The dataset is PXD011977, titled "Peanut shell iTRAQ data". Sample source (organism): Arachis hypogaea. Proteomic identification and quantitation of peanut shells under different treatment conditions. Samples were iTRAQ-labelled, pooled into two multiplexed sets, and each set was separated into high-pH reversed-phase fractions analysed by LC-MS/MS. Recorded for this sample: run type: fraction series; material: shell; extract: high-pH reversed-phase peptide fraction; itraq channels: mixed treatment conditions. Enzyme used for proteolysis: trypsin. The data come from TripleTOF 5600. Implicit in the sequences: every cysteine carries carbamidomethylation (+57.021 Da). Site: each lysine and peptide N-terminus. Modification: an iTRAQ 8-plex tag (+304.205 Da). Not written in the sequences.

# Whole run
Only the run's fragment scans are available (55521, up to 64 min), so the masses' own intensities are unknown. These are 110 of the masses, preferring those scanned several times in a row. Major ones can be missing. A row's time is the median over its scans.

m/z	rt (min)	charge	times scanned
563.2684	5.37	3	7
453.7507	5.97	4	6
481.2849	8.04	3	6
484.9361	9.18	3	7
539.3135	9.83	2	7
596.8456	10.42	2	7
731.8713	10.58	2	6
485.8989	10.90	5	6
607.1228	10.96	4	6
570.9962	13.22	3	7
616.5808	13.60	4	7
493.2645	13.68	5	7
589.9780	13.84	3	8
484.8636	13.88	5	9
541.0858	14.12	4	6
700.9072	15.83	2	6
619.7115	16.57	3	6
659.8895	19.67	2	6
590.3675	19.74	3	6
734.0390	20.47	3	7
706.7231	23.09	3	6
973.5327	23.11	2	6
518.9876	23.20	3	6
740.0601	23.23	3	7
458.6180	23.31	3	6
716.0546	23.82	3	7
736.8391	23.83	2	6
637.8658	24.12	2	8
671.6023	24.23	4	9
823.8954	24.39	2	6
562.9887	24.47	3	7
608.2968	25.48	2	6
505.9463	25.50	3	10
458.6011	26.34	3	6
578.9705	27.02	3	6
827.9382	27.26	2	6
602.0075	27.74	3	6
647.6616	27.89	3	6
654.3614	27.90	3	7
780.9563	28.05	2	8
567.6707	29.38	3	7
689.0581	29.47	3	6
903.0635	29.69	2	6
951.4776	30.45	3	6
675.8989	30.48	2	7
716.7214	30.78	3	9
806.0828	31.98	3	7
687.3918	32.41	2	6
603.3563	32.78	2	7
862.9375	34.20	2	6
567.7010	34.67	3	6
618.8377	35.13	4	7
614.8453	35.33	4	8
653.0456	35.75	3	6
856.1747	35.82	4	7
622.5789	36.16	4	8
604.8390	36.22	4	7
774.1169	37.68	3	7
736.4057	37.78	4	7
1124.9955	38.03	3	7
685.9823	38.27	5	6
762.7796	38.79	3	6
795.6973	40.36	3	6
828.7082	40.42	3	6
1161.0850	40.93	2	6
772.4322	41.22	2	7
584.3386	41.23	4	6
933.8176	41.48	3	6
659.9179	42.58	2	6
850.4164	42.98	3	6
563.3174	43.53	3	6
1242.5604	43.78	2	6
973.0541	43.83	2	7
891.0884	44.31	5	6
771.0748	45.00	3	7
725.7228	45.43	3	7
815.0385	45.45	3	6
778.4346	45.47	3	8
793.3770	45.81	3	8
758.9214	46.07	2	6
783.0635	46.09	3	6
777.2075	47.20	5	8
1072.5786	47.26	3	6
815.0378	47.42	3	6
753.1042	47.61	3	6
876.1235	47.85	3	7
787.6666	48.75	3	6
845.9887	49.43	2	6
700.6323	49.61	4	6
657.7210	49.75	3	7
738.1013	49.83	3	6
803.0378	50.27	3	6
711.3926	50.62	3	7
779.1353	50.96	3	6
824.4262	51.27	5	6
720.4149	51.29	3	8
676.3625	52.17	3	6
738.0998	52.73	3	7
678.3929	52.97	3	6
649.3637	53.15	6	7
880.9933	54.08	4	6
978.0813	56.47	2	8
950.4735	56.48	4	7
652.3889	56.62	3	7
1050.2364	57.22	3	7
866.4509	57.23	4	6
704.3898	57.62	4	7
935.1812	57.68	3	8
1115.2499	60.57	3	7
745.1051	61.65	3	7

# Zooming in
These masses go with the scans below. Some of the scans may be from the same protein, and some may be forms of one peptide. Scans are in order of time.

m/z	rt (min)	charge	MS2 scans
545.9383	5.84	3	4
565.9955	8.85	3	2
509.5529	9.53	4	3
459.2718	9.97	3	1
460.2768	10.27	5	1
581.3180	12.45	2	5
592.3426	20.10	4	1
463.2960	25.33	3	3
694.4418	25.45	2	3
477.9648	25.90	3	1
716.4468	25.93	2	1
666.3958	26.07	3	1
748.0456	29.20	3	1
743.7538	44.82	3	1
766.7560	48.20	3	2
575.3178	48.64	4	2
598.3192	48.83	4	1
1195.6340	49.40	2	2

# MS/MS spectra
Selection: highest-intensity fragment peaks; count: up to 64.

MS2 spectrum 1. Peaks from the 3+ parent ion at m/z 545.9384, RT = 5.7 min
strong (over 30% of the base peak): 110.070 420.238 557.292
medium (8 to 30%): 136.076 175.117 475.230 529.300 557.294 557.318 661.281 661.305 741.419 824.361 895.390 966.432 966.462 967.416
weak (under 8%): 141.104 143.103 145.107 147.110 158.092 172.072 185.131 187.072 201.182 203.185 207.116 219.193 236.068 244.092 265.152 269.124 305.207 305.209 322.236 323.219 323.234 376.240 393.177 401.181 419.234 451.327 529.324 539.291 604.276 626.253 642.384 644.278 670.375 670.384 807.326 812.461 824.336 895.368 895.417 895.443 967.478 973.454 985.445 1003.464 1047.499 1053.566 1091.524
Peptide call: DHIAAYGEGNER (0.99)
Protein: Glutamine synthetase (Ahy_A05g022752, A0A445D1F4)
Marked peaks:
imm. H 110.070
imm. Y 136.076
y1-17 158.092
int GN 172.072
y1 175.117
int GE 187.072
int NE 244.092
y3-17 401.181
b1 420.238
y4 475.230
a2 529.300
b2-18 539.291
b2 557.294
y5 604.276
a3 642.384
y6 661.281
b3 670.384
b4 741.419
y7-17 807.326
b5 812.461
y7 824.361
y8 895.390
y9 966.432

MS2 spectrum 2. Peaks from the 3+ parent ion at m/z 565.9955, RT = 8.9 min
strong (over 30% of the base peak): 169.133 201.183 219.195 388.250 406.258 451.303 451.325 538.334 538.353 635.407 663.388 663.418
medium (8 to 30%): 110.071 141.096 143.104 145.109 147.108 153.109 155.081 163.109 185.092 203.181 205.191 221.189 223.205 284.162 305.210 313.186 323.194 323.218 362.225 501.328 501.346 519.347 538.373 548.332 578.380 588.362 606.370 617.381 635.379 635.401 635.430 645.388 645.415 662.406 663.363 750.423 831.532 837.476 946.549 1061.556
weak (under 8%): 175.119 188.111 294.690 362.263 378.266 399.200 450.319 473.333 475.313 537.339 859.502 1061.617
Peptide call: TISGPVSDPSK (0.95)
Protein: Glutamine synthetase (Ahy_A05g022752, A0A445D1F4)
Marked peaks:
tag ion 305.210
a1 378.266
b1 406.258
y1 451.325
b2-18 501.328
b2 519.347
y2 538.353
a3 578.380
b3-18 588.362
b3 606.370
y3-18 617.381
y3 635.401
b4-18 645.388
b4 663.388
y4 750.423
y5 837.476
b6 859.502
b7 946.549

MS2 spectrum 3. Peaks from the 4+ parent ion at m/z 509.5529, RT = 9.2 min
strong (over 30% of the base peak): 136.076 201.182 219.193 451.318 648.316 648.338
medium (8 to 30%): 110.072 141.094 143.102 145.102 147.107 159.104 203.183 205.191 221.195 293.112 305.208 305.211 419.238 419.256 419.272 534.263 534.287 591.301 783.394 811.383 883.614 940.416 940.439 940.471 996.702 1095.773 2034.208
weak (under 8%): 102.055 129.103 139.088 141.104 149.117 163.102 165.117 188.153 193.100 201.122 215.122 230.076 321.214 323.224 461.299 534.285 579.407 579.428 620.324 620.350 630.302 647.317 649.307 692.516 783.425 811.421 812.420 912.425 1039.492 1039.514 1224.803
Peptide call: NDGGYEVIKK (0.99)
Protein: Glutamine synthetase (Ahy_A05g022752, A0A445D1F4)
Marked peaks:
imm. E 102.055
imm. Y 136.076
int DGG 230.076
tag ion 305.211
b1 419.256
y1 451.318
b2 534.285
b3 591.301
a4 620.324
b4 648.316
a5 783.394
b5 811.383
y2 883.614
b6 940.439
y3 996.702
b7 1039.492
y4 1095.773
y5 1224.803

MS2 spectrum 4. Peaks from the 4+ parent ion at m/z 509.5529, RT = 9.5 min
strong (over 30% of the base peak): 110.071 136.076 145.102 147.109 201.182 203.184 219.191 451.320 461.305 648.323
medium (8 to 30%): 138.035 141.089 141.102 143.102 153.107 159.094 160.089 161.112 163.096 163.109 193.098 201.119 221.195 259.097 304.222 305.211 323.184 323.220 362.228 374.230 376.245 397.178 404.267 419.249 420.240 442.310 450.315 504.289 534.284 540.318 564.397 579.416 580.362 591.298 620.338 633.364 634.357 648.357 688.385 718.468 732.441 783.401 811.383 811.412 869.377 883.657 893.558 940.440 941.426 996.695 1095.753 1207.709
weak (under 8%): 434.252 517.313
The same precursor as scan 3 and at about the same time. Recurring here: scan 3's b2, b3, b4, b5, b6, y1, y3 and y4.
Peptide call: NDGGYEVIKK (0.99)
Protein: Glutamine synthetase (Ahy_A05g022752, A0A445D1F4)
Marked peaks:
imm. Y 136.076
tag ion 305.211
b1 419.249
y2^2+ 442.310
y1 451.320
b2 534.284
b3 591.298
b4 648.323
b5 811.383
b6 940.440
y3 996.695
y4 1095.753

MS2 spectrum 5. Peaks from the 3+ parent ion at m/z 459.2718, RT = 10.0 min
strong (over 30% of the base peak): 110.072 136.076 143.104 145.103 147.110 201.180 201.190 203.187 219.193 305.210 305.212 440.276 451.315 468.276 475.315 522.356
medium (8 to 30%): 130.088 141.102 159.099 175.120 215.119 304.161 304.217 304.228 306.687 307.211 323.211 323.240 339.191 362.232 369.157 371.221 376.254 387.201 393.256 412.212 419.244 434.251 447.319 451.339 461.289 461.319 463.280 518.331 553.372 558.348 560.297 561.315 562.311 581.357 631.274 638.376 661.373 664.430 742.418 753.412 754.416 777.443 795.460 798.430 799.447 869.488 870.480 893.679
Peptide call: YLGDTAK (0.99)
Protein: Inosine-5'-monophosphate dehydrogenase (Ahy_A02g006598, A0A445EAD2)
Marked peaks:
imm. Y 136.076
tag ion 305.212
a1 440.276
y1 451.315
b1 468.276
y2 522.356
a2 553.372
b2 581.357
b3 638.376
b4 753.412
y5-18 777.443
y5 795.460

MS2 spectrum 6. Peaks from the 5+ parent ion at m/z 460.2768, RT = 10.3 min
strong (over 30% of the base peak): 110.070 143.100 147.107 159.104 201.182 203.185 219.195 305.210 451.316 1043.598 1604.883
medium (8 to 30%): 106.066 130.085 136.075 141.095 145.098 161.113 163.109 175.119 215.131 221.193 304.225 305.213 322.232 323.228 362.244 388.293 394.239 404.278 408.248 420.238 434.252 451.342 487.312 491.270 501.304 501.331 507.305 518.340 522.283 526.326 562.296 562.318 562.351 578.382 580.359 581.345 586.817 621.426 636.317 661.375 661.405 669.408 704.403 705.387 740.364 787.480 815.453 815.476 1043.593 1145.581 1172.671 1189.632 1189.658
Peptide call: GRPAELDEKLEK (0.99)
Protein: RNA helicase (Ahy_A02g005841, A0A445E8L3)
Marked peaks:
tag ion 305.213
y1 451.316
b2-17 501.304
b2 518.340
b7^2+ 522.283
y2-18 562.351
y2 580.359
b8^2+ 586.817
b4-17 669.408
a5 787.480
b5 815.476
b7 1043.593

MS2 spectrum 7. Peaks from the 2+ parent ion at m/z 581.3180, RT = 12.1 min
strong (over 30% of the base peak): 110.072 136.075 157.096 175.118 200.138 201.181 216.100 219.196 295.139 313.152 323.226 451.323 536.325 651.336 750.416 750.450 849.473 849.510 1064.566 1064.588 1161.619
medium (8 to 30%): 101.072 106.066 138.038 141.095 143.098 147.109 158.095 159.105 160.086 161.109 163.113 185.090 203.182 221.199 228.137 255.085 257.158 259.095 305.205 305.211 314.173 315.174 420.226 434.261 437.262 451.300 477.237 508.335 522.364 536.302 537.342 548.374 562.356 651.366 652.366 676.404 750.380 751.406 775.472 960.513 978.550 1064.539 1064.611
Peptide call: not identified

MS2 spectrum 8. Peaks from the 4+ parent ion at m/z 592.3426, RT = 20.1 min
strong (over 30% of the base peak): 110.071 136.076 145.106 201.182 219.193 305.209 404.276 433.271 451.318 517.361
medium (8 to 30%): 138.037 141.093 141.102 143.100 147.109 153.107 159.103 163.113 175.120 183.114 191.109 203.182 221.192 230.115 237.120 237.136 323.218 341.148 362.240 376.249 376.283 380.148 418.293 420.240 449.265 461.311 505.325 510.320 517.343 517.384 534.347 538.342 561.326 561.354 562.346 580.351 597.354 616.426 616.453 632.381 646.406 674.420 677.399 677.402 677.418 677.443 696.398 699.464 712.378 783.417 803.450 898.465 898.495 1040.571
Peptide call: QQIEETQIIVTTPEK at M+1 (0.95)
Protein: RNA helicase (Ahy_A02g005841, A0A445E8L3)
Marked peaks:
b1 433.271
y1 451.318
b2 561.326
y2-18 562.346
y2 580.351
a3 646.406
b3 674.420
y3 677.418
b4 803.450

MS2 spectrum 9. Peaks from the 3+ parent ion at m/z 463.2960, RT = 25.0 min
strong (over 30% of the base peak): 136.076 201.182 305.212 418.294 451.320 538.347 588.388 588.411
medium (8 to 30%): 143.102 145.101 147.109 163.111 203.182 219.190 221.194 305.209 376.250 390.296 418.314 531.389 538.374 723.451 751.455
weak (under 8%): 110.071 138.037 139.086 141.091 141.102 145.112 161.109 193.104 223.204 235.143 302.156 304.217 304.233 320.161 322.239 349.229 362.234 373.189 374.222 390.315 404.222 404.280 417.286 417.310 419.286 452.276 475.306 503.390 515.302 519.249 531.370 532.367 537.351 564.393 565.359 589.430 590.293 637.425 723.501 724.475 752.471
Peptide call: LLGYVSK (0.95)
Protein: Inosine-5'-monophosphate dehydrogenase (Ahy_A02g006598, A0A445EAD2)
Marked peaks:
imm. Y 136.076
tag ion 305.212
int GYV 320.161
a1 390.296
b1 418.294
y1 451.320
a2 503.390
b2 531.389
y2 538.347
b3 588.411
y3 637.425
b4 751.455

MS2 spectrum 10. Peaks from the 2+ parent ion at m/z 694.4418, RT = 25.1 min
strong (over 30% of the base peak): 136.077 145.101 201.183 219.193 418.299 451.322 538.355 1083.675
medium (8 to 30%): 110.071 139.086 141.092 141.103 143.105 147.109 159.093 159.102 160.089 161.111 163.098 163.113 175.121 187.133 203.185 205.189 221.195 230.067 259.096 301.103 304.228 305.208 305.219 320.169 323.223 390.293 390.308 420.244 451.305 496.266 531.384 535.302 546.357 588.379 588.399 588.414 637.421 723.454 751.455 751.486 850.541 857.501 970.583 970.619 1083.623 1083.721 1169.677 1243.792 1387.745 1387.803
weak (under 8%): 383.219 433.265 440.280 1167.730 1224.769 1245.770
The same neutral mass as scan 9, in a different charge state and at about the same time. The peaks in common include that scan's b1, b2, b3, b4, y1, y2 and y3.
Peptide call: LLGYVSK (0.99)
Protein: Inosine-5'-monophosphate dehydrogenase (Ahy_A02g006598, A0A445EAD2)
Marked peaks:
imm. Y 136.077
a1 390.308
b1 418.299
y5-18^2+ 420.244
y1 451.322
b2 531.384
y2 538.355
b3 588.399
y3 637.421
b4 751.455
b5 850.541
y5 857.501
y6 970.583

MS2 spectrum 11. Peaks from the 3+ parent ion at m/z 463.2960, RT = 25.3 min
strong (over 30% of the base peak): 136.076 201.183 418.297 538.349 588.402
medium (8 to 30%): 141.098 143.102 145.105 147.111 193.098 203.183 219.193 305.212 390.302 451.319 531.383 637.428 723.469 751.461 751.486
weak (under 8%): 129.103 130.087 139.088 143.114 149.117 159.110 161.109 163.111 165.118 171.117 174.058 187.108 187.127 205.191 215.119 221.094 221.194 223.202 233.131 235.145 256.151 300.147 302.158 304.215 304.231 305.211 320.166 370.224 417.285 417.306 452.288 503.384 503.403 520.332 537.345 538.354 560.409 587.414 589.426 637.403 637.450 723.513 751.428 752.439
Same precursor as scan 9 and at about the same time. Shared peaks include scan 9's b1, b2, b3, b4, y1 and y2.
Peptide call: LLGYVSK (0.99)
Protein: Inosine-5'-monophosphate dehydrogenase (Ahy_A02g006598, A0A445EAD2)
Marked peaks:
imm. Y 136.076
int VS 187.108
int GY-28 193.098
int GY 221.094
tag ion 305.212
a1 390.302
b1 418.297
y1 451.319
a2 503.384
b2 531.383
y2 538.349
a3 560.409
b3 588.402
a4 723.469
b4 751.461

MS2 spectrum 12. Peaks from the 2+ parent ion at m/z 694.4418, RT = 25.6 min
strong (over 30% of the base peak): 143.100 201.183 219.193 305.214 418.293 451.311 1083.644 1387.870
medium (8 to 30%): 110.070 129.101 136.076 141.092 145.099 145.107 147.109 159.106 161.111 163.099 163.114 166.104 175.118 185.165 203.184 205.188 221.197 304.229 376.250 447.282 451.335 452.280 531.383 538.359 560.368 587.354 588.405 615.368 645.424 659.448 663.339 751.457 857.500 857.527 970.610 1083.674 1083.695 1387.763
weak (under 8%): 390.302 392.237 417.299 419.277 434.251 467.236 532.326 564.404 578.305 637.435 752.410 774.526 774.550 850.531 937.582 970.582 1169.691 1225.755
The same precursor as scan 10 and at about the same time. Shared peaks include scan 10's b2, b3, b4, b5, y1, y2, y5 and y6.
Peptide call: LLGYVSK (0.99)
Protein: Inosine-5'-monophosphate dehydrogenase (Ahy_A02g006598, A0A445EAD2)
Marked peaks:
imm. Y 136.076
tag ion 305.214
a1 390.302
y4-17^2+ 392.237
b1 418.293
y1 451.311
b2 531.383
y2 538.359
b3 588.405
b4 751.457
b5 850.531
y5 857.500
b6 937.582
y6 970.582
precursor 1387.870

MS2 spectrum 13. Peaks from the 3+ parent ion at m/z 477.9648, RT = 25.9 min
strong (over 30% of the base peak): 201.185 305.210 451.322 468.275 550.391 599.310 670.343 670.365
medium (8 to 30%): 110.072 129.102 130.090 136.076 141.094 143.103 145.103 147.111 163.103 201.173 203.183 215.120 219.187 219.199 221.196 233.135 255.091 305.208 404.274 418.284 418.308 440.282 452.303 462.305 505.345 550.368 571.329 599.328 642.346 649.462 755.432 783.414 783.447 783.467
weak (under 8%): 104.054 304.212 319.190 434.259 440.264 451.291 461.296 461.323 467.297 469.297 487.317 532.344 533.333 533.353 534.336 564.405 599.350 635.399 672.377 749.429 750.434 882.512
Peptide call: YMALVVK (0.99)
Protein: NAD(P)H dehydrogenase (quinone) (Ahy_Scaffold1g106808, A0A444WS95)
Marked peaks:
imm. M 104.054
imm. Y 136.076
a1 440.282
y1 451.322
b1 468.275
y2-17 533.353
y2 550.391
a2 571.329
b2 599.310
y3 649.462
b3 670.343
b4 783.447
b5 882.512

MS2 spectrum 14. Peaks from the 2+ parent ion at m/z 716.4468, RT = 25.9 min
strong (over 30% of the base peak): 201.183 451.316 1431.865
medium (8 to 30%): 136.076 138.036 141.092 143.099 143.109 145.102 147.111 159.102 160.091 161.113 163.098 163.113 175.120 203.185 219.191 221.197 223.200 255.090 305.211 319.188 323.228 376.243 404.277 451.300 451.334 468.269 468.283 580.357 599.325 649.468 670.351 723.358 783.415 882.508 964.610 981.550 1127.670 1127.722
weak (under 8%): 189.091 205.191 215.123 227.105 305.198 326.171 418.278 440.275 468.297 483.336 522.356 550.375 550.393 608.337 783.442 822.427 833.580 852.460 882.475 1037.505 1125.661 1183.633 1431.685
Same neutral mass as scan 13, at another charge and at about the same time. The peaks in common include that scan's b1, b2, b3, b4, b5, y1, y2 and y3.
Peptide call: YMALVVK (0.99)
Protein: NAD(P)H dehydrogenase (quinone) (Ahy_Scaffold1g106808, A0A444WS95)
Marked peaks:
imm. Y 136.076
a1 440.275
y1 451.316
b1 468.283
y2 550.393
b2 599.325
y3 649.468
b3 670.351
b4 783.442
y5 833.580
b5 882.508
y6 964.610

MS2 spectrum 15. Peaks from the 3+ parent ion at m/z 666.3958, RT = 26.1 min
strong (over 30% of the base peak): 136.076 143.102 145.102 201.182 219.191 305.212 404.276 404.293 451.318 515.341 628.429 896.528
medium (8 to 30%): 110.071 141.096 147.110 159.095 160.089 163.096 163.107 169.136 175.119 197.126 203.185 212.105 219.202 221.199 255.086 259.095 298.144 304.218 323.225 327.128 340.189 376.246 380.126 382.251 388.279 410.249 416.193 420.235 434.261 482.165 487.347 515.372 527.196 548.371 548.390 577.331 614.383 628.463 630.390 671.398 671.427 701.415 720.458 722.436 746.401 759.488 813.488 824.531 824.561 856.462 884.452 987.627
Peptide call: PILPVYNPQGYK (0.99)
Protein: Protein SIEVE ELEMENT OCCLUSION B (Ahy_B09g097958, A0A444XQ91)
Marked peaks:
imm. Y 136.076
tag ion 305.212
y1 451.318
a2 487.347
b2 515.341
y2 614.383
b3 628.429
y3 671.398
b5 824.561
y5 896.528
b6 987.627

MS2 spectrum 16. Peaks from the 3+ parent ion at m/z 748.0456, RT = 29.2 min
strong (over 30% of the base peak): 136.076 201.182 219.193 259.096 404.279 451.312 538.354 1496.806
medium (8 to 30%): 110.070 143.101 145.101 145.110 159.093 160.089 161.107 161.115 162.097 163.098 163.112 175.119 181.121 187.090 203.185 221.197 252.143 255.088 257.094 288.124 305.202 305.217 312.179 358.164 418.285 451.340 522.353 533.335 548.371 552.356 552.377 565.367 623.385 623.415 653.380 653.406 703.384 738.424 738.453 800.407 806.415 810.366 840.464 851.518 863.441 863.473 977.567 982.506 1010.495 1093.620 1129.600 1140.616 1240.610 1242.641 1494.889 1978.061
Peptide call: VESEGGFTEYWDSK (0.99)
Protein: Cupin type-1 domain-containing protein (Ahy_B06g081675, A0A444YLR8)
Marked peaks:
imm. Y 136.076
imm. W 159.093
b1 404.279
y1 451.312
y2 538.354
y3 653.380
b5 806.415
b6 863.441
a7 982.506
b7 1010.495
b9 1240.610

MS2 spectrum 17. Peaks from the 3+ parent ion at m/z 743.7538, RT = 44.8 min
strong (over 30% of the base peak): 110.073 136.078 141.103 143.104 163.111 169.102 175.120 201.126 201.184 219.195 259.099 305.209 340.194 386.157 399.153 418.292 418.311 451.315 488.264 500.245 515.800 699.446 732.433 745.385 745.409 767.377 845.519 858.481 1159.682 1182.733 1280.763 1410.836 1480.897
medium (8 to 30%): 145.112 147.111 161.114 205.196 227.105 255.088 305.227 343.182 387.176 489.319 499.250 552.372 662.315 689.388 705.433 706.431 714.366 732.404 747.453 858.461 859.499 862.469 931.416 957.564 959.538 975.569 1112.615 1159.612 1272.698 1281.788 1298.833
Peptide call: LADQLNAEIVLGTVQNAR (0.99)
Protein: RNA helicase (Ahy_A02g005841, A0A445E8L3)
Marked peaks:
y1 175.120
b1 418.292
y4 488.264
b4 732.433
y7 745.385
b5 845.519
y8 858.481
y16-17^2+ 862.469
y9 957.564
b6 959.538
b8 1159.612
b9 1272.698

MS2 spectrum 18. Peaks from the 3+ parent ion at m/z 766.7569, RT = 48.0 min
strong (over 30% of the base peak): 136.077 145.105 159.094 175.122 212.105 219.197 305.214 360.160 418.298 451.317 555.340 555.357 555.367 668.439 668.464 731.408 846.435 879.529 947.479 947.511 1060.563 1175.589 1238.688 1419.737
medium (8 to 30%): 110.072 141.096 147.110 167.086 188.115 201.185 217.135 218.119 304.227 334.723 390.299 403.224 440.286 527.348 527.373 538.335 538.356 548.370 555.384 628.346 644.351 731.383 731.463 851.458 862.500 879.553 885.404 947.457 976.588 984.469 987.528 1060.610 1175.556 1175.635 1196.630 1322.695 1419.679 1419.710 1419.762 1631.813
Peptide call: IHLPNPFDLTDSQILDR (0.99)
Protein: Protein SIEVE ELEMENT OCCLUSION B (Ahy_B09g097958, A0A444XQ91)
Marked peaks:
imm. H 110.072
y1 175.122
tag ion 305.214
b3^2+ 334.723
a1 390.299
y3 403.224
b1 418.298
b2 555.357
b3 668.439
y6 731.408
y7 846.435
b5-17 862.500
b5 879.529
y8 947.479
b6 976.588
y9 1060.563
y10 1175.589
b8 1238.688
y12 1419.710

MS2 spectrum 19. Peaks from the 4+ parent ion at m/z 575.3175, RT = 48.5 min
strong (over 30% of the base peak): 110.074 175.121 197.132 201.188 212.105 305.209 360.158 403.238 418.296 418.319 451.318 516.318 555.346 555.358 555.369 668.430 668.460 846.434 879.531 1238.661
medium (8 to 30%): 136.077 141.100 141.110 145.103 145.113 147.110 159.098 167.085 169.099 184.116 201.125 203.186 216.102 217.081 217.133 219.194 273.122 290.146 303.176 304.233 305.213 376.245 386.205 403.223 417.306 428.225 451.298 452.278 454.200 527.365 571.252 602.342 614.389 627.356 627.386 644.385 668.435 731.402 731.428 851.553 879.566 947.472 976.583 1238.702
The same neutral mass as scan 18, in a different charge state and at about the same time. Recurring here: that scan's b5, b6, b8, y1, y3, y6, y7 and y8.
Peptide call: IHLPNPFDLTDSQILDR (0.99)
Protein: Protein SIEVE ELEMENT OCCLUSION B (Ahy_B09g097958, A0A444XQ91)
Marked peaks:
y1 175.121
y2-17 273.122
y2 290.146
tag ion 305.213
int PFD 360.158
y3-17 386.205
y3 403.223
b1 418.296
y4 516.318
a2 527.365
b2 555.358
int PNPFD 571.252
y5-17 627.356
y5 644.385
b3 668.435
y6 731.402
y7 846.434
b5 879.531
y8 947.472
b6 976.583
b8 1238.702

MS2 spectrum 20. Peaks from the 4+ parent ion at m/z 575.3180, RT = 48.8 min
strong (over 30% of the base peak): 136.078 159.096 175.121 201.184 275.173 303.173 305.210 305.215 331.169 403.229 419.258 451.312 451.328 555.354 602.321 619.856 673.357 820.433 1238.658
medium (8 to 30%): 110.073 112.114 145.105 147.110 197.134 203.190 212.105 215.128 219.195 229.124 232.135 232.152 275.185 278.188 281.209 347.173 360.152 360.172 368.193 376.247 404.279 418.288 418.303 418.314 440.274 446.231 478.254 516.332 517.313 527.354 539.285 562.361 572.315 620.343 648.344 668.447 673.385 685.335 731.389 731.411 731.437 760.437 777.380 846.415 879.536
The same precursor as scan 19 and at about the same time. Recurring here: scan 19's b1, b2, b3, b5, y1, y3, y6 and y7.
Peptide call: IHLPNPFDLTDSQILDR (0.99)
Protein: Protein SIEVE ELEMENT OCCLUSION B (Ahy_B09g097958, A0A444XQ91)
Marked peaks:
imm. H 110.073
y1 175.121
b2^2+ 278.188
tag ion 305.215
y3 403.229
b1 418.303
b5^2+ 440.274
a2 527.354
b2 555.354
b8^2+ 619.856
b3 668.447
y6 731.411
y7 846.415
b5 879.536

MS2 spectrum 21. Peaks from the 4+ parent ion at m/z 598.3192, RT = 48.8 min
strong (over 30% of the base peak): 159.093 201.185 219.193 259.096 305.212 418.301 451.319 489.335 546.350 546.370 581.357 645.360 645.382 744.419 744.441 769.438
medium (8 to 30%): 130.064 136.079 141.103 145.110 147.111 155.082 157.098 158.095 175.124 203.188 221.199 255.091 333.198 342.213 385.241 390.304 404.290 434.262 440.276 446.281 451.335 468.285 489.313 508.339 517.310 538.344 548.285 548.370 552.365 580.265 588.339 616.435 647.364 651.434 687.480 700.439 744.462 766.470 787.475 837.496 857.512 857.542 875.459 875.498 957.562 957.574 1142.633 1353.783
Peptide call: LAGPGSLGADGEWMVGAAIGTR (0.99)
Protein: Inosine-5'-monophosphate dehydrogenase (Ahy_A02g006598, A0A445EAD2)
Marked peaks:
y1-17 158.095
imm. W 159.093
tag ion 305.212
a1 390.304
b1 418.301
y4 446.281
b2 489.335
y5 517.310
b3 546.350
y6 588.339
y7 645.360
b5 700.439
y8 744.441
b6-18 769.438
b6 787.475
b8 957.562

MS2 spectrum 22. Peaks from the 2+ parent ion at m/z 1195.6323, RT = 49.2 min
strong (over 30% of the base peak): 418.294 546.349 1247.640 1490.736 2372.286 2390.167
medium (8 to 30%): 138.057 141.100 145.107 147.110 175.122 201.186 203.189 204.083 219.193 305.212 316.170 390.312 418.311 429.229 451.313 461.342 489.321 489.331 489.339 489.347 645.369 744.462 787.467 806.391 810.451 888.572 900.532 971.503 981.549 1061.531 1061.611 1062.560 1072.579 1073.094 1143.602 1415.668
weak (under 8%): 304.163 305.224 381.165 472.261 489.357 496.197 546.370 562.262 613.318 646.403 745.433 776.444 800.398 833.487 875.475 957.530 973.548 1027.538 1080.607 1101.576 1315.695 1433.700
The same neutral mass as scan 21, at another charge and at about the same time. The peaks in common include that scan's b1, b2, b3, b6 and y7.
Peptide call: LAGPGSLGADGEWMVGAAIGTR (0.90)
Protein: Inosine-5'-monophosphate dehydrogenase (Ahy_A02g006598, A0A445EAD2)
Marked peaks:
y1 175.122
tag ion 305.212
b1 418.294
a2 461.342
b2 489.331
b3 546.349
y7 645.369
b6 787.467
y9 875.475
b7 900.532
y12 1247.640
y14-18 1415.668
y14 1433.700

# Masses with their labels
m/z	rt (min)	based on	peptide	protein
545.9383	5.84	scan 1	DHIAAYGEGNER	Glutamine synthetase (A0A445D1F4)
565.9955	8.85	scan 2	TISGPVSDPSK	Glutamine synthetase (A0A445D1F4)
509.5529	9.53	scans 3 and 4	NDGGYEVIKK	Glutamine synthetase (A0A445D1F4)
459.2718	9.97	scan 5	YLGDTAK	Inosine-5'-monophosphate dehydrogenase (A0A445EAD2)
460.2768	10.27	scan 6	GRPAELDEKLEK	RNA helicase (A0A445E8L3)
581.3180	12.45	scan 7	unknown	-
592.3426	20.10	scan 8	QQIEETQIIVTTPEK at M+1	RNA helicase (A0A445E8L3)
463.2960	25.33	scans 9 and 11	LLGYVSK	Inosine-5'-monophosphate dehydrogenase (A0A445EAD2)
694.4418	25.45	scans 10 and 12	LLGYVSK	Inosine-5'-monophosphate dehydrogenase (A0A445EAD2)
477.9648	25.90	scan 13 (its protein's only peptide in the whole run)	YMALVVK	NAD(P)H dehydrogenase (quinone) (A0A444WS95) (rests on one peptide)
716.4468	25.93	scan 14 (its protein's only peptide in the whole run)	YMALVVK	NAD(P)H dehydrogenase (quinone) (A0A444WS95) (rests on one peptide)
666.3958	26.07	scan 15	PILPVYNPQGYK	Protein SIEVE ELEMENT OCCLUSION B (A0A444XQ91)
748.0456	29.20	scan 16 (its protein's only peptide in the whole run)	VESEGGFTEYWDSK	Cupin type-1 domain-containing protein (A0A444YLR8) (rests on one peptide)
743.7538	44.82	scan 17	LADQLNAEIVLGTVQNAR	RNA helicase (A0A445E8L3)
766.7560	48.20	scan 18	IHLPNPFDLTDSQILDR	Protein SIEVE ELEMENT OCCLUSION B (A0A444XQ91)
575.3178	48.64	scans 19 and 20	IHLPNPFDLTDSQILDR	Protein SIEVE ELEMENT OCCLUSION B (A0A444XQ91)
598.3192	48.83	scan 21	LAGPGSLGADGEWMVGAAIGTR	Inosine-5'-monophosphate dehydrogenase (A0A445EAD2)
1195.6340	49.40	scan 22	LAGPGSLGADGEWMVGAAIGTR	Inosine-5'-monophosphate dehydrogenase (A0A445EAD2)

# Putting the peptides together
- Scans 1, 2, 3 and 4: 3 peptides of Glutamine synthetase (Ahy_A05g022752, A0A445D1F4). These scans cover residues 40-50, 260-269 and 280-291 of its 357 residues.
- Scans 5, 9, 10, 11, 12, 21 and 22: 3 peptides of Inosine-5'-monophosphate dehydrogenase (Ahy_A02g006598, A0A445EAD2). These scans cover residues 145-151, 223-244 and 419-425 of its 600 residues.
- Scans 6, 8 and 17: 3 peptides of RNA helicase (Ahy_A02g005841, A0A445E8L3). These scans cover residues 62-73, 612-626 and 931-948 of its 2252 residues.
- Scans 15, 18, 19 and 20: 2 peptides of Protein SIEVE ELEMENT OCCLUSION B (Ahy_B09g097958, A0A444XQ91). These scans cover residues 72-88 and 479-490 of its 737 residues.